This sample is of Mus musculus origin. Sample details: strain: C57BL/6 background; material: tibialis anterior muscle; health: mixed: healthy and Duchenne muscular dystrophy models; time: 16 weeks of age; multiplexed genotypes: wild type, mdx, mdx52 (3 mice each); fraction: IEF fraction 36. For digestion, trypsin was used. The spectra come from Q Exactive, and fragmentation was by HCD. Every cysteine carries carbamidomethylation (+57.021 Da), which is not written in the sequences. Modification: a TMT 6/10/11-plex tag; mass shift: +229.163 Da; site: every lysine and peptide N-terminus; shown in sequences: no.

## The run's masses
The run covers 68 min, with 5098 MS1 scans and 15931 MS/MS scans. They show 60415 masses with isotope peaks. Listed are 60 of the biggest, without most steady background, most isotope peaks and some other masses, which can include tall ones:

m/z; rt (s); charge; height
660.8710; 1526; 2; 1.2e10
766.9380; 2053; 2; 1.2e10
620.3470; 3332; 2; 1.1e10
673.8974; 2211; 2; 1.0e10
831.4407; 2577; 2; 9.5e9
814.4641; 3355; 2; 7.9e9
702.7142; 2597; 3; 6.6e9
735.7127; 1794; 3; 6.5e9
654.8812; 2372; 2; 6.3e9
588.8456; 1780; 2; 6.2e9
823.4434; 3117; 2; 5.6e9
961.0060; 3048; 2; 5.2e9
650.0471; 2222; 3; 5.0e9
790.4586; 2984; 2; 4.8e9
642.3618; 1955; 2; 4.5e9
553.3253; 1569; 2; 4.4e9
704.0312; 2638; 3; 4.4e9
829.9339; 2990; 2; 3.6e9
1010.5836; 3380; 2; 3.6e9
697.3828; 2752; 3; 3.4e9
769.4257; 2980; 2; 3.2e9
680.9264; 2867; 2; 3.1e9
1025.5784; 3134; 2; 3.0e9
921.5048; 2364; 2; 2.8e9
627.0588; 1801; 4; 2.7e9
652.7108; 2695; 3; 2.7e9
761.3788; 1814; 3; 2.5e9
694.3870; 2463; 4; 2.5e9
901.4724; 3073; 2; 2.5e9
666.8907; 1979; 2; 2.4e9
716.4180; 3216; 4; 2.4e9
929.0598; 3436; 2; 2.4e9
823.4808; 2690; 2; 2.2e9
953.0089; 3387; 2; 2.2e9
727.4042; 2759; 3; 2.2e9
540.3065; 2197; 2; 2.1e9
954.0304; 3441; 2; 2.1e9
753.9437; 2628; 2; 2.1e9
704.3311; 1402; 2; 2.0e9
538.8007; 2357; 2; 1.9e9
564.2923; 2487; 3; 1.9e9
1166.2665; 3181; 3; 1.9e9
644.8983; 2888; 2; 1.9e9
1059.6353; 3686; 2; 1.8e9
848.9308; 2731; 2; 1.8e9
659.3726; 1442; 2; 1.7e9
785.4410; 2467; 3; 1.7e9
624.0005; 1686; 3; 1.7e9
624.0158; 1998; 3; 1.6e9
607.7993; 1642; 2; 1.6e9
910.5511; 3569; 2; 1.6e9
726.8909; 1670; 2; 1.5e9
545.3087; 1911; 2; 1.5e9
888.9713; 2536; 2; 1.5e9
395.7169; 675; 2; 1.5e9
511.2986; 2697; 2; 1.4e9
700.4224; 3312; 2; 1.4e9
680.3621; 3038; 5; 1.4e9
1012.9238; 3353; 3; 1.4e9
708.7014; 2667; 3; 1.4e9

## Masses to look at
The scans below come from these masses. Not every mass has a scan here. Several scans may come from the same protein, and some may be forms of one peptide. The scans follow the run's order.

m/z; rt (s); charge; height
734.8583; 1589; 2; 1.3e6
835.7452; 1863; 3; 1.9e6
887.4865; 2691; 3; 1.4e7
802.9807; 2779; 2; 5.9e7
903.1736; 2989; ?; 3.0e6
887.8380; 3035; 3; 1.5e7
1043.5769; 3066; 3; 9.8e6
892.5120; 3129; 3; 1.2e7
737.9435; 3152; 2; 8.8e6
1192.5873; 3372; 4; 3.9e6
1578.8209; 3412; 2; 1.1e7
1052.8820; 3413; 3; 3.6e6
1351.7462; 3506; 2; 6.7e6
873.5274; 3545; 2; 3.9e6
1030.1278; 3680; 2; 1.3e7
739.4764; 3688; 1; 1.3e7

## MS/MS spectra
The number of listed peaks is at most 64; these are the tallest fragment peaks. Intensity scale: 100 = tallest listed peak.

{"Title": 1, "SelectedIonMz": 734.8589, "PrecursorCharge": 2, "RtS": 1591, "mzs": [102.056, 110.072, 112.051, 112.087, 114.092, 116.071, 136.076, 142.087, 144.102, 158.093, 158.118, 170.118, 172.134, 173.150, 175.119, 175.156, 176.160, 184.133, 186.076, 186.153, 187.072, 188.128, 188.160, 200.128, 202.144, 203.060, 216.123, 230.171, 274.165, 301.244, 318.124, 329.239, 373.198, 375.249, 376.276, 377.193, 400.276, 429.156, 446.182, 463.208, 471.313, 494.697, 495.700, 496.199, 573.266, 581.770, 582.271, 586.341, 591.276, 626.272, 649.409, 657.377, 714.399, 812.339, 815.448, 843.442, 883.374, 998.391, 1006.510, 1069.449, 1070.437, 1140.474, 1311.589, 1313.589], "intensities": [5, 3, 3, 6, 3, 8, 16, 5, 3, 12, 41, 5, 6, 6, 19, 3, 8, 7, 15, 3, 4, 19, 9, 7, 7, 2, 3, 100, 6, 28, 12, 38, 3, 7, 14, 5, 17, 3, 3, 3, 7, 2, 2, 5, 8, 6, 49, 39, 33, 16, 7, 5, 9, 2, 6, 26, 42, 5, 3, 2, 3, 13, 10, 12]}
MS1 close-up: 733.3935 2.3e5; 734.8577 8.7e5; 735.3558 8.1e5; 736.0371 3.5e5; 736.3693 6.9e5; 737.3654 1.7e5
Peak assignments: y1 175.119; y3 463.208; y4 626.272; y6 812.339; y7 883.374; y10 1140.474; b1 329.239; b2 400.276; b3 471.313; b4 586.341; b5 657.377; b6 714.399; b7 843.442; b8 1006.510; y1-17 158.093; y2-17 318.124; y3-17 446.182; a1 301.244; a7 815.448; internal-AD 187.072; immonium E 102.056; immonium R-17 112.087; immonium Y 136.076; intact tag 230.171
Proposed peptide: VAADAGEYQCR
Est. probability: 0.99
Close rivals: none found
Protein: Titin (Ttn, A2ASS6)

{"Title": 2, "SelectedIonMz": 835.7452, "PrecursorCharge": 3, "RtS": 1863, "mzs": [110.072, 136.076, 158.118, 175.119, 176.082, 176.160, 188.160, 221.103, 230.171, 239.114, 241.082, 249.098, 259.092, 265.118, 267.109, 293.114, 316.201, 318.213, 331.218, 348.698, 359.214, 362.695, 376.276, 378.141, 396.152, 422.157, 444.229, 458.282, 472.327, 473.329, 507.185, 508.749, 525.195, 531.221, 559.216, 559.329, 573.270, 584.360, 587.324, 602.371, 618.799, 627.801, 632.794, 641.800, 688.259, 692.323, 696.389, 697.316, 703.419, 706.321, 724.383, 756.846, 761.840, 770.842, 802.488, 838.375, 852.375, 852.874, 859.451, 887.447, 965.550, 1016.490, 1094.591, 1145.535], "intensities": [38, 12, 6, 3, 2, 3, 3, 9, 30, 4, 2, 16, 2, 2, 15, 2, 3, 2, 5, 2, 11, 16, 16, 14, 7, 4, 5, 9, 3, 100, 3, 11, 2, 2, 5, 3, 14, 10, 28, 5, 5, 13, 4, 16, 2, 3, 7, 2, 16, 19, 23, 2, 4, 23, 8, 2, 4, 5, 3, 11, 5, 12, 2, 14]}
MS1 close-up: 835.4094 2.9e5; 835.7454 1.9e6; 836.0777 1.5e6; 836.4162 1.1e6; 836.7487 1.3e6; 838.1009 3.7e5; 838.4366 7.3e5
Peak assignments: y1 376.276; y2 473.329; y3 602.371; y4 703.419; y5 802.488; y6 965.550; y7 1094.591; b1 359.214; b2 458.282; b3 587.324; b4 724.383; b4^2 362.695; b5 887.447; b5^2 444.229; b6 1016.490; b6^2 508.749; b7 1145.535; b7^2 573.270; b8^2 641.800; b9^2 706.321; b10^2 770.842; b11^2 852.375; y3-18 584.360; b8-18^2 632.794; b9-18^2 697.316; b10-18^2 761.840; a1 331.218; a3 559.329; a4 696.389; a5 859.451; internal-EH-28 239.114; internal-EE-18 241.082; internal-EH-18 249.098; internal-EE 259.092; internal-YE-28 265.118; internal-EH 267.109; internal-YE 293.114; internal-EEH-18 378.141; internal-EEH 396.152; internal-YEE 422.157; internal-EEHE 525.195; internal-EHYE 559.216; immonium H 110.072; immonium Y 136.076; intact tag 230.171; b11^2 13C 852.874
Proposed peptide: EVEHYEEHEEYVTEPK
Est. probability: 0.99
Close rivals: none found
Protein: Titin (Ttn, A2ASS6)

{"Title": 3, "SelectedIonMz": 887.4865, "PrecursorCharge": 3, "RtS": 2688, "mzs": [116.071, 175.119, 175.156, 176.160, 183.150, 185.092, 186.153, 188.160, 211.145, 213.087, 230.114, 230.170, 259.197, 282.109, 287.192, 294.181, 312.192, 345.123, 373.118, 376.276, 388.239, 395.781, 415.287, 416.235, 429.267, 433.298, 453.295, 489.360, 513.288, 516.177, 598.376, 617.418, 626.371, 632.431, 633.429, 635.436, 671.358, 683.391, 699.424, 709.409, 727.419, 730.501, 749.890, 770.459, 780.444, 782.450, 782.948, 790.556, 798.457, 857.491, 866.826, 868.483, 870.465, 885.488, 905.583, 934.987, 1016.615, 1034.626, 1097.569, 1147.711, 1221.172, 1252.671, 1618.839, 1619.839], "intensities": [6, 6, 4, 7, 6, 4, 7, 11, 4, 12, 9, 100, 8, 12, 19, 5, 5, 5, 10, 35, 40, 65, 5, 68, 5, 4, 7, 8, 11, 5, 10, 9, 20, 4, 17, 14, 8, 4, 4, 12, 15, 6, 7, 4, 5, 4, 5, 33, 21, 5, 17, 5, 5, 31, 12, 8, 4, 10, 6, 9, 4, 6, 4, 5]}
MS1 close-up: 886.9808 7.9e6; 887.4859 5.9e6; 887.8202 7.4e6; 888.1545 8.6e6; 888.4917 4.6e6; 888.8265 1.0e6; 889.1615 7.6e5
Peak assignments: y1 376.276; y3 790.556; y3^2 395.781; y4 905.583; y4^2 453.295; y5 1034.626; y6 1147.711; y9^2 782.450; b1 287.192; b2 416.235; b3 513.288; b4 626.371; b5 727.419; b6 798.457; b7 885.488; b9 1097.569; y5-18 1016.615; b5-18 709.409; b6-18 780.444; a1 259.197; a2 388.239; a4 598.376; a5 699.424; a6 770.459; a7 857.491; internal-PL-28 183.150; internal-SP 185.092; internal-PL 211.145; internal-PD 213.087; internal-PLT-18 294.181; internal-PLT 312.192; internal-PDC 373.118; internal-GK 415.287; internal-PDCE(+14.02) 516.177; intact tag 230.170; y9^2 13C 782.948
Proposed peptide: GEPLTASPDCE(+14.02)IIEDGKK
Est. probability: 0.85
Close rivals: something unlisted (prob. 0.15)
Protein: Titin (Ttn, A2ASS6)

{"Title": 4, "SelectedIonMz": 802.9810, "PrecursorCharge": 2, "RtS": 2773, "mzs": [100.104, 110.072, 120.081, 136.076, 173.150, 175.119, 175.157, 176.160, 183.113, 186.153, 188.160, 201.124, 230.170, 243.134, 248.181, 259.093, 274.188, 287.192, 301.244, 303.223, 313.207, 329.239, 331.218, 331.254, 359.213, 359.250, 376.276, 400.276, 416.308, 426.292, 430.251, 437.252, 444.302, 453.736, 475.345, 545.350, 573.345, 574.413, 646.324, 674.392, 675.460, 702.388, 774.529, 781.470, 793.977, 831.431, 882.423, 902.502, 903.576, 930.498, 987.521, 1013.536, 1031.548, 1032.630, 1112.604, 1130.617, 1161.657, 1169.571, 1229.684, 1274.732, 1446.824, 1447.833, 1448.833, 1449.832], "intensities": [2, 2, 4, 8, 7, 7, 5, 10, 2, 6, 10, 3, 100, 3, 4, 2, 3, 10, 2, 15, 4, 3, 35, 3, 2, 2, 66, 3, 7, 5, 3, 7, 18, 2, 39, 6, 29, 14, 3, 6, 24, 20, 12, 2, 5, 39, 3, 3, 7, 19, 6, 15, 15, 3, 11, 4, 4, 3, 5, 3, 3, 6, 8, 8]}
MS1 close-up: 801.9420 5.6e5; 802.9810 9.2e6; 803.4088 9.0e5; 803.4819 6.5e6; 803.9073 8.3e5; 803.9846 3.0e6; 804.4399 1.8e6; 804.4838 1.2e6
Peak assignments: y1 376.276; y2 475.345; y3 574.413; y4 675.460; y5 774.529; y6 903.576; y8 1161.657; y9 1274.732; b1 331.218; b2 444.302; b3 573.345; b4 702.388; b5 831.431; b6 930.498; b7 1031.548; b8 1130.617; b9 1229.684; y1-17 359.250; b2-18 426.292; b7-18 1013.536; b8-18 1112.604; a1 303.223; a2 416.308; a3 545.350; a4 674.392; a6 902.502; precursor-18^2 793.977; internal-VT-18 183.113; internal-VT 201.124; internal-LE 243.134; internal-EE 259.093; intact tag 230.170
Proposed peptide: TLEEEVTVVK
Est. probability: 0.99
Close rivals: none found
Protein: Titin (Ttn, A2ASS6)

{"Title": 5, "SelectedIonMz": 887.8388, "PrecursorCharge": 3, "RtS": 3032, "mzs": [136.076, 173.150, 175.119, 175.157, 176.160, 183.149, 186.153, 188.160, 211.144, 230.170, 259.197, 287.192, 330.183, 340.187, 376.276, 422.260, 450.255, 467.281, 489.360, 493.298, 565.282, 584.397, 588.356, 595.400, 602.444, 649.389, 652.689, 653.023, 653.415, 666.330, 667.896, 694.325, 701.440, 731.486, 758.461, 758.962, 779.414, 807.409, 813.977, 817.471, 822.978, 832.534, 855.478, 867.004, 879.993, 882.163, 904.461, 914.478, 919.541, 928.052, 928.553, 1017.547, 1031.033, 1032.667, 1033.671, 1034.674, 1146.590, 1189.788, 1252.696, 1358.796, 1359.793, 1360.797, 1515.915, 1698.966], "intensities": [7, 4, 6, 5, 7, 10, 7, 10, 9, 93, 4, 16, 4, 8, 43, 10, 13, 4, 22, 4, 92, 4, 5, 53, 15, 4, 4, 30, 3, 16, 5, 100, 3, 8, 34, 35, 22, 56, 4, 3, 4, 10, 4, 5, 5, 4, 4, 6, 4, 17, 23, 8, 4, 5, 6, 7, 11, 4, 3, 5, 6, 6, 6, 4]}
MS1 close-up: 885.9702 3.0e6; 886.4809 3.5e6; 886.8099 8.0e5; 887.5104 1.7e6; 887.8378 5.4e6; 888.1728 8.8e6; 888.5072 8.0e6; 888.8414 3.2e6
Peak assignments: y1 376.276; y2 489.360; y3 602.444; y4 731.486; y5 832.534; y6 1189.788; y6^2 595.400; y9 1515.915; y9^2 758.461; y10^2 822.978; y12^2 928.052; b1 287.192; b2 450.255; b3 565.282; b4 694.325; b5 807.409; b6 904.461; b7 1017.547; b8 1146.590; y10-18^2 813.977; y12-17^2 919.541; a1 259.197; a2 422.260; a4 666.330; a5 779.414; precursor-17^3 882.163; internal-IP-28 183.149; internal-IP 211.144; internal-EIP 340.187; internal-KTE 588.356; internal-KTEI 701.440; internal-PNDKTE 914.478; immonium Y 136.076; intact tag 230.170; y9^2 13C 758.962; y12^2 13C 928.553
Proposed peptide: GYDEIPLEPNDKTEILK
Est. probability: 0.99
Close rivals: none found
Protein: Titin (Ttn, A2ASS6)

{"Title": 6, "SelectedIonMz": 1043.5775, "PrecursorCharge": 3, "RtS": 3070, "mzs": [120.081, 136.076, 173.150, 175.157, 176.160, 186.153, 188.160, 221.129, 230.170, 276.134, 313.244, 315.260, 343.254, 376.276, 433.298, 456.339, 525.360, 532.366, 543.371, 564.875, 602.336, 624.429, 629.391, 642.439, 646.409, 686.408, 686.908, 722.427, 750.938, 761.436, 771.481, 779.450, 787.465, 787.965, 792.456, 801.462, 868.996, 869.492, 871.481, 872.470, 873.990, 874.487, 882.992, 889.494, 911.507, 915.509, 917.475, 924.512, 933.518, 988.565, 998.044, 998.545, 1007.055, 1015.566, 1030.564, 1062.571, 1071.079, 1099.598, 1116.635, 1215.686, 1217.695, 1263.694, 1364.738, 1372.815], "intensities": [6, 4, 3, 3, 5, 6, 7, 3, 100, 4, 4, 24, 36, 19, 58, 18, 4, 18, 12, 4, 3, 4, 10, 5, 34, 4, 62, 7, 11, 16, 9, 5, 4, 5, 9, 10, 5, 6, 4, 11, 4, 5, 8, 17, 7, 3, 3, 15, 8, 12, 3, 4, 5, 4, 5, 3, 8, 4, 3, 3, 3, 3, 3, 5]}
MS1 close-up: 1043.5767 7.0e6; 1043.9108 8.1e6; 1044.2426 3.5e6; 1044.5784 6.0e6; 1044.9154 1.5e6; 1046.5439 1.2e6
Peak assignments: y1 376.276; y2 433.298; y3 532.366; y4 646.409; y5 761.436; y6 889.494; y7 988.565; y9 1263.694; y10 1364.738; b1 343.254; b2 456.339; b3 543.371; b4 642.439; b5 771.481; b6^2 564.875; b7^2 629.391; b8 1372.815; b8^2 686.908; b9^2 722.427; b10^2 750.938; b11^2 801.462; b12^2 882.992; b13^2 933.518; b14^2 1007.055; b15^2 1071.079; y6-17 872.470; y8-17 1099.598; b3-18 525.360; b4-18 624.429; b11-18^2 792.456; b12-18^2 873.990; b12-17^2 874.487; b13-18^2 924.512; b14-18^2 998.044; b14-17^2 998.545; b15-17^2 1062.571; a1 315.260; internal-FQ 276.134; internal-KED 602.336; immonium F 120.081; immonium Y 136.076; intact tag 230.170
Proposed peptide: ILSVEKEDAGTYTFQVQN(+0.98)NVGK
Est. probability: 0.95
Close rivals: none found
Protein: Titin (Ttn, A2ASS6)

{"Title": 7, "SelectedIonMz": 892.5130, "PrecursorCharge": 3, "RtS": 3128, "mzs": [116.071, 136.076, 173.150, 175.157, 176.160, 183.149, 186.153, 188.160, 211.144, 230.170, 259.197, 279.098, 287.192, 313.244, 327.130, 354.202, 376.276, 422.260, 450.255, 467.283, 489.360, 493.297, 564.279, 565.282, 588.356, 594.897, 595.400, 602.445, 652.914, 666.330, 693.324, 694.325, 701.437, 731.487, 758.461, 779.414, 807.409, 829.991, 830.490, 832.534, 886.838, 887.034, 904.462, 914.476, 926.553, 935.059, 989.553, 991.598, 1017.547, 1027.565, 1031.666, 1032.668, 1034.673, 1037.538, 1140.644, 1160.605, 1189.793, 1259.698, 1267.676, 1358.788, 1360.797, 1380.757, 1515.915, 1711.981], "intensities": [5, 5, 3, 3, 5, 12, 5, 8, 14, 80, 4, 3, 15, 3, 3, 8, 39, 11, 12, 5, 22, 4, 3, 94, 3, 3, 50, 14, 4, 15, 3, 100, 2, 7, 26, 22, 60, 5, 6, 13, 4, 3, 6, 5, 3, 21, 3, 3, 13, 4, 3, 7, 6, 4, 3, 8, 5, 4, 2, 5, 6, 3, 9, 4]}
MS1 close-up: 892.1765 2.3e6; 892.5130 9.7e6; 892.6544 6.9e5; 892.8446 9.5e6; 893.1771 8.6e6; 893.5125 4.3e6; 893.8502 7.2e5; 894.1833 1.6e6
Compared with scan 5, this peptide measures about 14.02 Da heavier. Recurring here: scan 5's y2, y3, y4, y5, y6, y6^2, y9 and y9^2. Shifted by that mass, divided by the ion's charge: that scan's b8 to 1160.605, y10^2 to 829.991, y12^2 to 935.059.
Peak assignments: y1 376.276; y2 489.360; y3 602.445; y4 731.487; y5 832.534; y6 1189.793; y6^2 595.400; y7^2 652.914; y9 1515.915; y9^2 758.461; y10^2 829.991; y12^2 935.059; y13^2 991.598; b1 287.192; b2 450.255; b3 565.282; b4 694.325; b5 807.409; b6 904.462; b7 1017.547; b8 1160.605; b14^2 1037.538; y12-17^2 926.553; a1 259.197; a2 422.260; a4 666.330; a5 779.414; a7 989.553; precursor-17^3 886.838; internal-IP-28 183.149; internal-IP 211.144; internal-YD 279.098; internal-PND 327.130; internal-PLE(+14.02) 354.202; internal-KTE 588.356; internal-KTEI 701.437; internal-PNDKTE 914.476; immonium Y 136.076; intact tag 230.170; y10^2 13C 830.490
Proposed peptide: GYDEIPLE(+14.02)PNDKTEILK
Est. probability: 0.90
Close rivals: none found
Protein: Titin (Ttn, A2ASS6)

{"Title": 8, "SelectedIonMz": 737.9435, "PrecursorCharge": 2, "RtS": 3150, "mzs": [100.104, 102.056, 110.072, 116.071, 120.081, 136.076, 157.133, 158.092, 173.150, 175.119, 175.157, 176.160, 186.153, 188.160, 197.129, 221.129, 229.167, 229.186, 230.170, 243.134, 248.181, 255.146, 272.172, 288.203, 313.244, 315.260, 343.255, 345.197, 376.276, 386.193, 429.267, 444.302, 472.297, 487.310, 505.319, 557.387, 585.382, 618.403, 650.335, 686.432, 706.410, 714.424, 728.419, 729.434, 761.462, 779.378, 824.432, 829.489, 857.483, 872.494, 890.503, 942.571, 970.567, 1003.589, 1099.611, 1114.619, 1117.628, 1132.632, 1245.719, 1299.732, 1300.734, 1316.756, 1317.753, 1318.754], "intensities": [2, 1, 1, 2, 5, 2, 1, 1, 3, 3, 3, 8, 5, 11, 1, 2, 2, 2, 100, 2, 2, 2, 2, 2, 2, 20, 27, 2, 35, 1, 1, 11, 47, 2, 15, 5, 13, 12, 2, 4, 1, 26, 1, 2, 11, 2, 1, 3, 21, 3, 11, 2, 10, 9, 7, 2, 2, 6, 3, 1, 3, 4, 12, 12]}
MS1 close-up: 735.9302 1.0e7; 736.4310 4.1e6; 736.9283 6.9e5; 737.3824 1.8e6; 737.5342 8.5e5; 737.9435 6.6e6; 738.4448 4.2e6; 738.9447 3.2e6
Peak assignments: y1 376.276; y2 505.319; y3 618.403; y4 761.462; y5 890.503; y6 1003.589; y7 1132.632; b1 343.255; b2 472.297; b3 585.382; b4 714.424; b5 857.483; b6 970.567; b7 1099.611; y2-18 487.310; y5-18 872.494; y7-18 1114.619; a1 315.260; a2 444.302; a3 557.387; a4 686.432; a5 829.489; a6 942.571; precursor-17^2 729.434; internal-EI 243.134; internal-IEE(+14.02) 386.193; immonium E 102.056; intact tag 230.170
Proposed peptide: LEIEE(+14.02)LEK
Est. probability: 0.90
Close rivals: none found
Protein: Titin (Ttn, A2ASS6)

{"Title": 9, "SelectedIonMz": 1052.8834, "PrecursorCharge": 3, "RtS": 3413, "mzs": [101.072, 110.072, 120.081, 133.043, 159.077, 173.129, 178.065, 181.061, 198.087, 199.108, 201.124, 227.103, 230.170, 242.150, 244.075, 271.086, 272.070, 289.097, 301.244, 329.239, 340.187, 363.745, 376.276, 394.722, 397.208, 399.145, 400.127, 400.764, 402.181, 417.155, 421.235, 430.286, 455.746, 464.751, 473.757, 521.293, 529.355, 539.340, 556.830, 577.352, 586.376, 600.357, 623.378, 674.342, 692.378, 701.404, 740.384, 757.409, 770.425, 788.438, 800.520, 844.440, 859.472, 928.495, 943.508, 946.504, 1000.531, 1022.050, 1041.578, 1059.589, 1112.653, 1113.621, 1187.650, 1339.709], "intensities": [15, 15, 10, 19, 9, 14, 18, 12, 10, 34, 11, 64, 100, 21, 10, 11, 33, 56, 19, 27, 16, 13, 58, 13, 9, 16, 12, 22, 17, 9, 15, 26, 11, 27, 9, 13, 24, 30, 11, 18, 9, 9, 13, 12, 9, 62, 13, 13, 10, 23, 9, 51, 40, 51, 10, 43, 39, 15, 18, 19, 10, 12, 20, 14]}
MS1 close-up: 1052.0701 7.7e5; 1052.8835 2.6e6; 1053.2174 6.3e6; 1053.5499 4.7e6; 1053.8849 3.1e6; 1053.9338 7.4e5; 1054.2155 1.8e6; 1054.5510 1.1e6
Peak assignments: y1 376.276; y2 539.340; y3 757.409; y4 844.440; y5 943.508; y6 1000.531; y7 1113.621; y9 1339.709; b1 329.239; b2 430.286; b3 529.355; b4 586.376; b5 701.404; b6 788.438; b7 859.472; b8 946.504; b9 1059.589; b10 1187.650; y3-17 740.384; b6-18 770.425; b8-18 928.495; b9-18 1041.578; a1 301.244; internal-SA 159.077; internal-TV-28 173.129; internal-TP 199.108; internal-TV 201.124; internal-PE 227.103; internal-LQ 242.150; internal-QC 289.097; internal-PEI 340.187; internal-PEIG 397.208; internal-LQC 402.181; internal-QCQ 417.155; immonium Q 101.072; immonium C(cam) 133.043; intact tag 230.170
Proposed peptide: VTVGDSASLQCQLAGTPEIGVSW(+31.99)YK
Est. probability: 0.90
Close rivals: none found
Protein: Titin (Ttn, A2ASS6)

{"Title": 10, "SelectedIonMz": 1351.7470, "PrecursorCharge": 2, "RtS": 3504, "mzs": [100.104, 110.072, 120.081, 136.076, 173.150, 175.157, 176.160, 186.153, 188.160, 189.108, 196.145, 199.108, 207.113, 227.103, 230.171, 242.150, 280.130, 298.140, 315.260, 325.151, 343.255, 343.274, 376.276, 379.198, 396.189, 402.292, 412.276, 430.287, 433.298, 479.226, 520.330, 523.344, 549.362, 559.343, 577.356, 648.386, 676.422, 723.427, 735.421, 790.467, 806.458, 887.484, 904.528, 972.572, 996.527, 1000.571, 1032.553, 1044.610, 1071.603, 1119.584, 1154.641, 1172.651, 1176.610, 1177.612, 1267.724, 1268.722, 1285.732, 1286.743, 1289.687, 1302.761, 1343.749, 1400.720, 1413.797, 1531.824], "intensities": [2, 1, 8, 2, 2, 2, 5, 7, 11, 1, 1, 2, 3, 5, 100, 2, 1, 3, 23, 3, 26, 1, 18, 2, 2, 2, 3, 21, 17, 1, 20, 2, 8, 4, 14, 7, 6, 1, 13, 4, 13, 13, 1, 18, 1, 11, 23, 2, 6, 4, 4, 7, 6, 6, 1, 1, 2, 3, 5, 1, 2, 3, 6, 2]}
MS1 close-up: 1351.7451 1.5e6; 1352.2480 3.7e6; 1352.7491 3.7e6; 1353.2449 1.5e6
Peak assignments: y1 376.276; y2 433.298; y3 520.330; y4 648.386; y5 735.421; y6 806.458; y8 1032.553; y9 1119.584; y10 1176.610; y11 1289.687; b1 343.255; b2 430.287; b3 577.356; b4 676.422; b6 887.484; b7 1000.571; b8 1071.603; b9 1172.651; b10 1285.732; b11 1413.797; y12-17 1400.720; b2-18 412.276; b3-18 559.343; b9-18 1154.641; b10-18 1267.724; a1 315.260; a2 402.292; a3 549.362; a7 972.572; internal-PE-28 199.108; internal-PE 227.103; internal-LQ 242.150; internal-PEA-18 280.130; internal-PEA 298.140; internal-D(-18.01)NI 325.151; internal-D(-18.01)NIA 396.189; immonium F 120.081; intact tag 230.171; y10 13C 1177.612; b10-18 13C 1268.722
Proposed peptide: ISFVD(-18.01)NIATLQLGSPEASQSGK
Est. probability: 0.85
Close rivals: something unlisted (prob. 0.15)
Protein: Titin (Ttn, A2ASS6)

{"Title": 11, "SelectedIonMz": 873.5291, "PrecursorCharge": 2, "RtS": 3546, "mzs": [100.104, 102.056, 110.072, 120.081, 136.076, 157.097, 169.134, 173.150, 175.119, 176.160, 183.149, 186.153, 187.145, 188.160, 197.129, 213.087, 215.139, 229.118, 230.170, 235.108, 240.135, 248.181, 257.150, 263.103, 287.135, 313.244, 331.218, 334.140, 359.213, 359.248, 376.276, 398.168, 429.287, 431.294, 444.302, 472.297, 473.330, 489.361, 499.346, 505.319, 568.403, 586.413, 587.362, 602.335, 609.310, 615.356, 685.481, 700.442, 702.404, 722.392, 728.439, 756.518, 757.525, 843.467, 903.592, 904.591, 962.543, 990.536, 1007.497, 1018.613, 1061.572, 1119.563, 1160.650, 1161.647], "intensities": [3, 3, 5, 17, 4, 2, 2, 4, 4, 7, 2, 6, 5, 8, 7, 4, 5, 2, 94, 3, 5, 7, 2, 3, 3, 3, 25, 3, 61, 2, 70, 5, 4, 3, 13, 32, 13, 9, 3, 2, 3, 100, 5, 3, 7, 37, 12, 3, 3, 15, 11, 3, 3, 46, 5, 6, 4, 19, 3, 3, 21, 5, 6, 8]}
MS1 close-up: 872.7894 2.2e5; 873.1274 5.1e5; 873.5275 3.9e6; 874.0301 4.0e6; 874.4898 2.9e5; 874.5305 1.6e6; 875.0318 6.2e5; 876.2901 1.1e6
Peak assignments: y1 376.276; y2 489.361; y3 586.413; y4 685.481; y5 756.518; y6 903.592; y7 1018.613; b1 359.213; b2 472.297; b3 615.356; b4 728.439; b5 843.467; b6 990.536; b7 1061.572; b8 1160.650; y1-17 359.248; y3-18 568.403; a1 331.218; a2 444.302; a3 587.362; a4 700.442; a6 962.543; internal-VP-28 169.134; internal-VP 197.129; internal-LD 229.118; internal-DF-28 235.108; internal-IE(+14.02) 257.150; internal-DF 263.103; internal-DFA 334.140; immonium E 102.056; immonium F 120.081; intact tag 230.170; b8 13C 1161.647
Proposed peptide: EIE(+14.02)LDFAVPLK
Est. probability: 0.90
Close rivals: none found
Protein: Titin (Ttn, A2ASS6)

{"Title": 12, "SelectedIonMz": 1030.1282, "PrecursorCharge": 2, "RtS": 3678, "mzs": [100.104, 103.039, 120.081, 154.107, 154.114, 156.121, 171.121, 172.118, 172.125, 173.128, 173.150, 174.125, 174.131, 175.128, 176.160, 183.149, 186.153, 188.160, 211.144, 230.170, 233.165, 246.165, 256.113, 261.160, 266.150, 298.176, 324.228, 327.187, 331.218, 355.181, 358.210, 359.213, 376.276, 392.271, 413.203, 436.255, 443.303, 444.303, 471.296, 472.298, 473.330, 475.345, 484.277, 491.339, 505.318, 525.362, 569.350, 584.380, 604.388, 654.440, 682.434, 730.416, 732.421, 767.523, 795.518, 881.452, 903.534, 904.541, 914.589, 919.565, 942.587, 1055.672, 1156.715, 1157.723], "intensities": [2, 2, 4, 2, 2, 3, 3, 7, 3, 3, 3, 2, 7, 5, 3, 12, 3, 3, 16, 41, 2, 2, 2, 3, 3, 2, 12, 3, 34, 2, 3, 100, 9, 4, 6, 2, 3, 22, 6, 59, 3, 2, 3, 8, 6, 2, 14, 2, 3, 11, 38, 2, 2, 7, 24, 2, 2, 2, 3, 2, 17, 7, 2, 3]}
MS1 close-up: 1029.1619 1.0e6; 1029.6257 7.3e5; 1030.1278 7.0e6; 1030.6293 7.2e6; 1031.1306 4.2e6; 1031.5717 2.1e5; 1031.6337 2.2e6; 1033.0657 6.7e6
Peak assignments: y1 376.276; y2 475.345; y6 903.534; b1 359.213; b2 472.298; b3 569.350; b4 682.434; b5 795.518; b6 942.587; b7 1055.672; b8 1156.715; a1 331.218; a2 444.303; a4 654.440; a5 767.523; a6 914.589; internal-LP-28 183.149; internal-LP 211.144; internal-IF-28 233.165; internal-IF 261.160; internal-LPL 324.228; internal-PLIF 471.296; internal-PLIFI 584.380; immonium F 120.081; intact tag 230.170; y6 13C 904.541; b8 13C 1157.723
Proposed peptide: ELPLIFITP(+15.99)LSDVK
Est. probability: 0.50
Close rivals: something unlisted (prob. 0.50)
Protein: Titin (Ttn, A2ASS6), if the peptide is right

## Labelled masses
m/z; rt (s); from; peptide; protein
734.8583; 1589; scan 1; VAADAGEYQCR; Ttn
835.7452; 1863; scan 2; EVEHYEEHEEYVTEPK; Ttn
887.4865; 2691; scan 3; GEPLTASPDCE(+14.02)IIEDGKK; Ttn
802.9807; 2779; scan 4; TLEEEVTVVK; Ttn
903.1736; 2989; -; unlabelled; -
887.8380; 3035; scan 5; GYDEIPLEPNDKTEILK; Ttn
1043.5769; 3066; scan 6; ILSVEKEDAGTYTFQVQN(+0.98)NVGK; Ttn
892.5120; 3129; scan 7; GYDEIPLE(+14.02)PNDKTEILK; Ttn
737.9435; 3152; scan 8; LEIEE(+14.02)LEK; Ttn
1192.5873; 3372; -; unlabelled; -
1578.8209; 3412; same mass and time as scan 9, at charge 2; VTVGDSASLQCQLAGTPEIGVSW(+31.99)YK; Ttn
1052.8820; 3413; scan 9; VTVGDSASLQCQLAGTPEIGVSW(+31.99)YK; Ttn
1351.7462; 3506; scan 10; ISFVD(-18.01)NIATLQLGSPEASQSGK; Ttn
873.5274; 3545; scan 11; EIE(+14.02)LDFAVPLK; Ttn
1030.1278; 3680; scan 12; ELPLIFITP(+15.99)LSDVK (uncertain); Ttn, if the peptide is right
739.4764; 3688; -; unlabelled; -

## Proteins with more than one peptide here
- Scans 1, 2, 3, 4, 5, 6, 7, 8, 9, 10 and 11: 10 peptides of Titin (Ttn, A2ASS6). These scans cover residues 5344-5354, 6651-6672, 7488-7509, 8860-8884, 9512-9519, 10649-10664, 13006-13015, 13130-13146, 13272-13282 and 13576-13593 of its 35213 residues. Scan 12 may belong here too.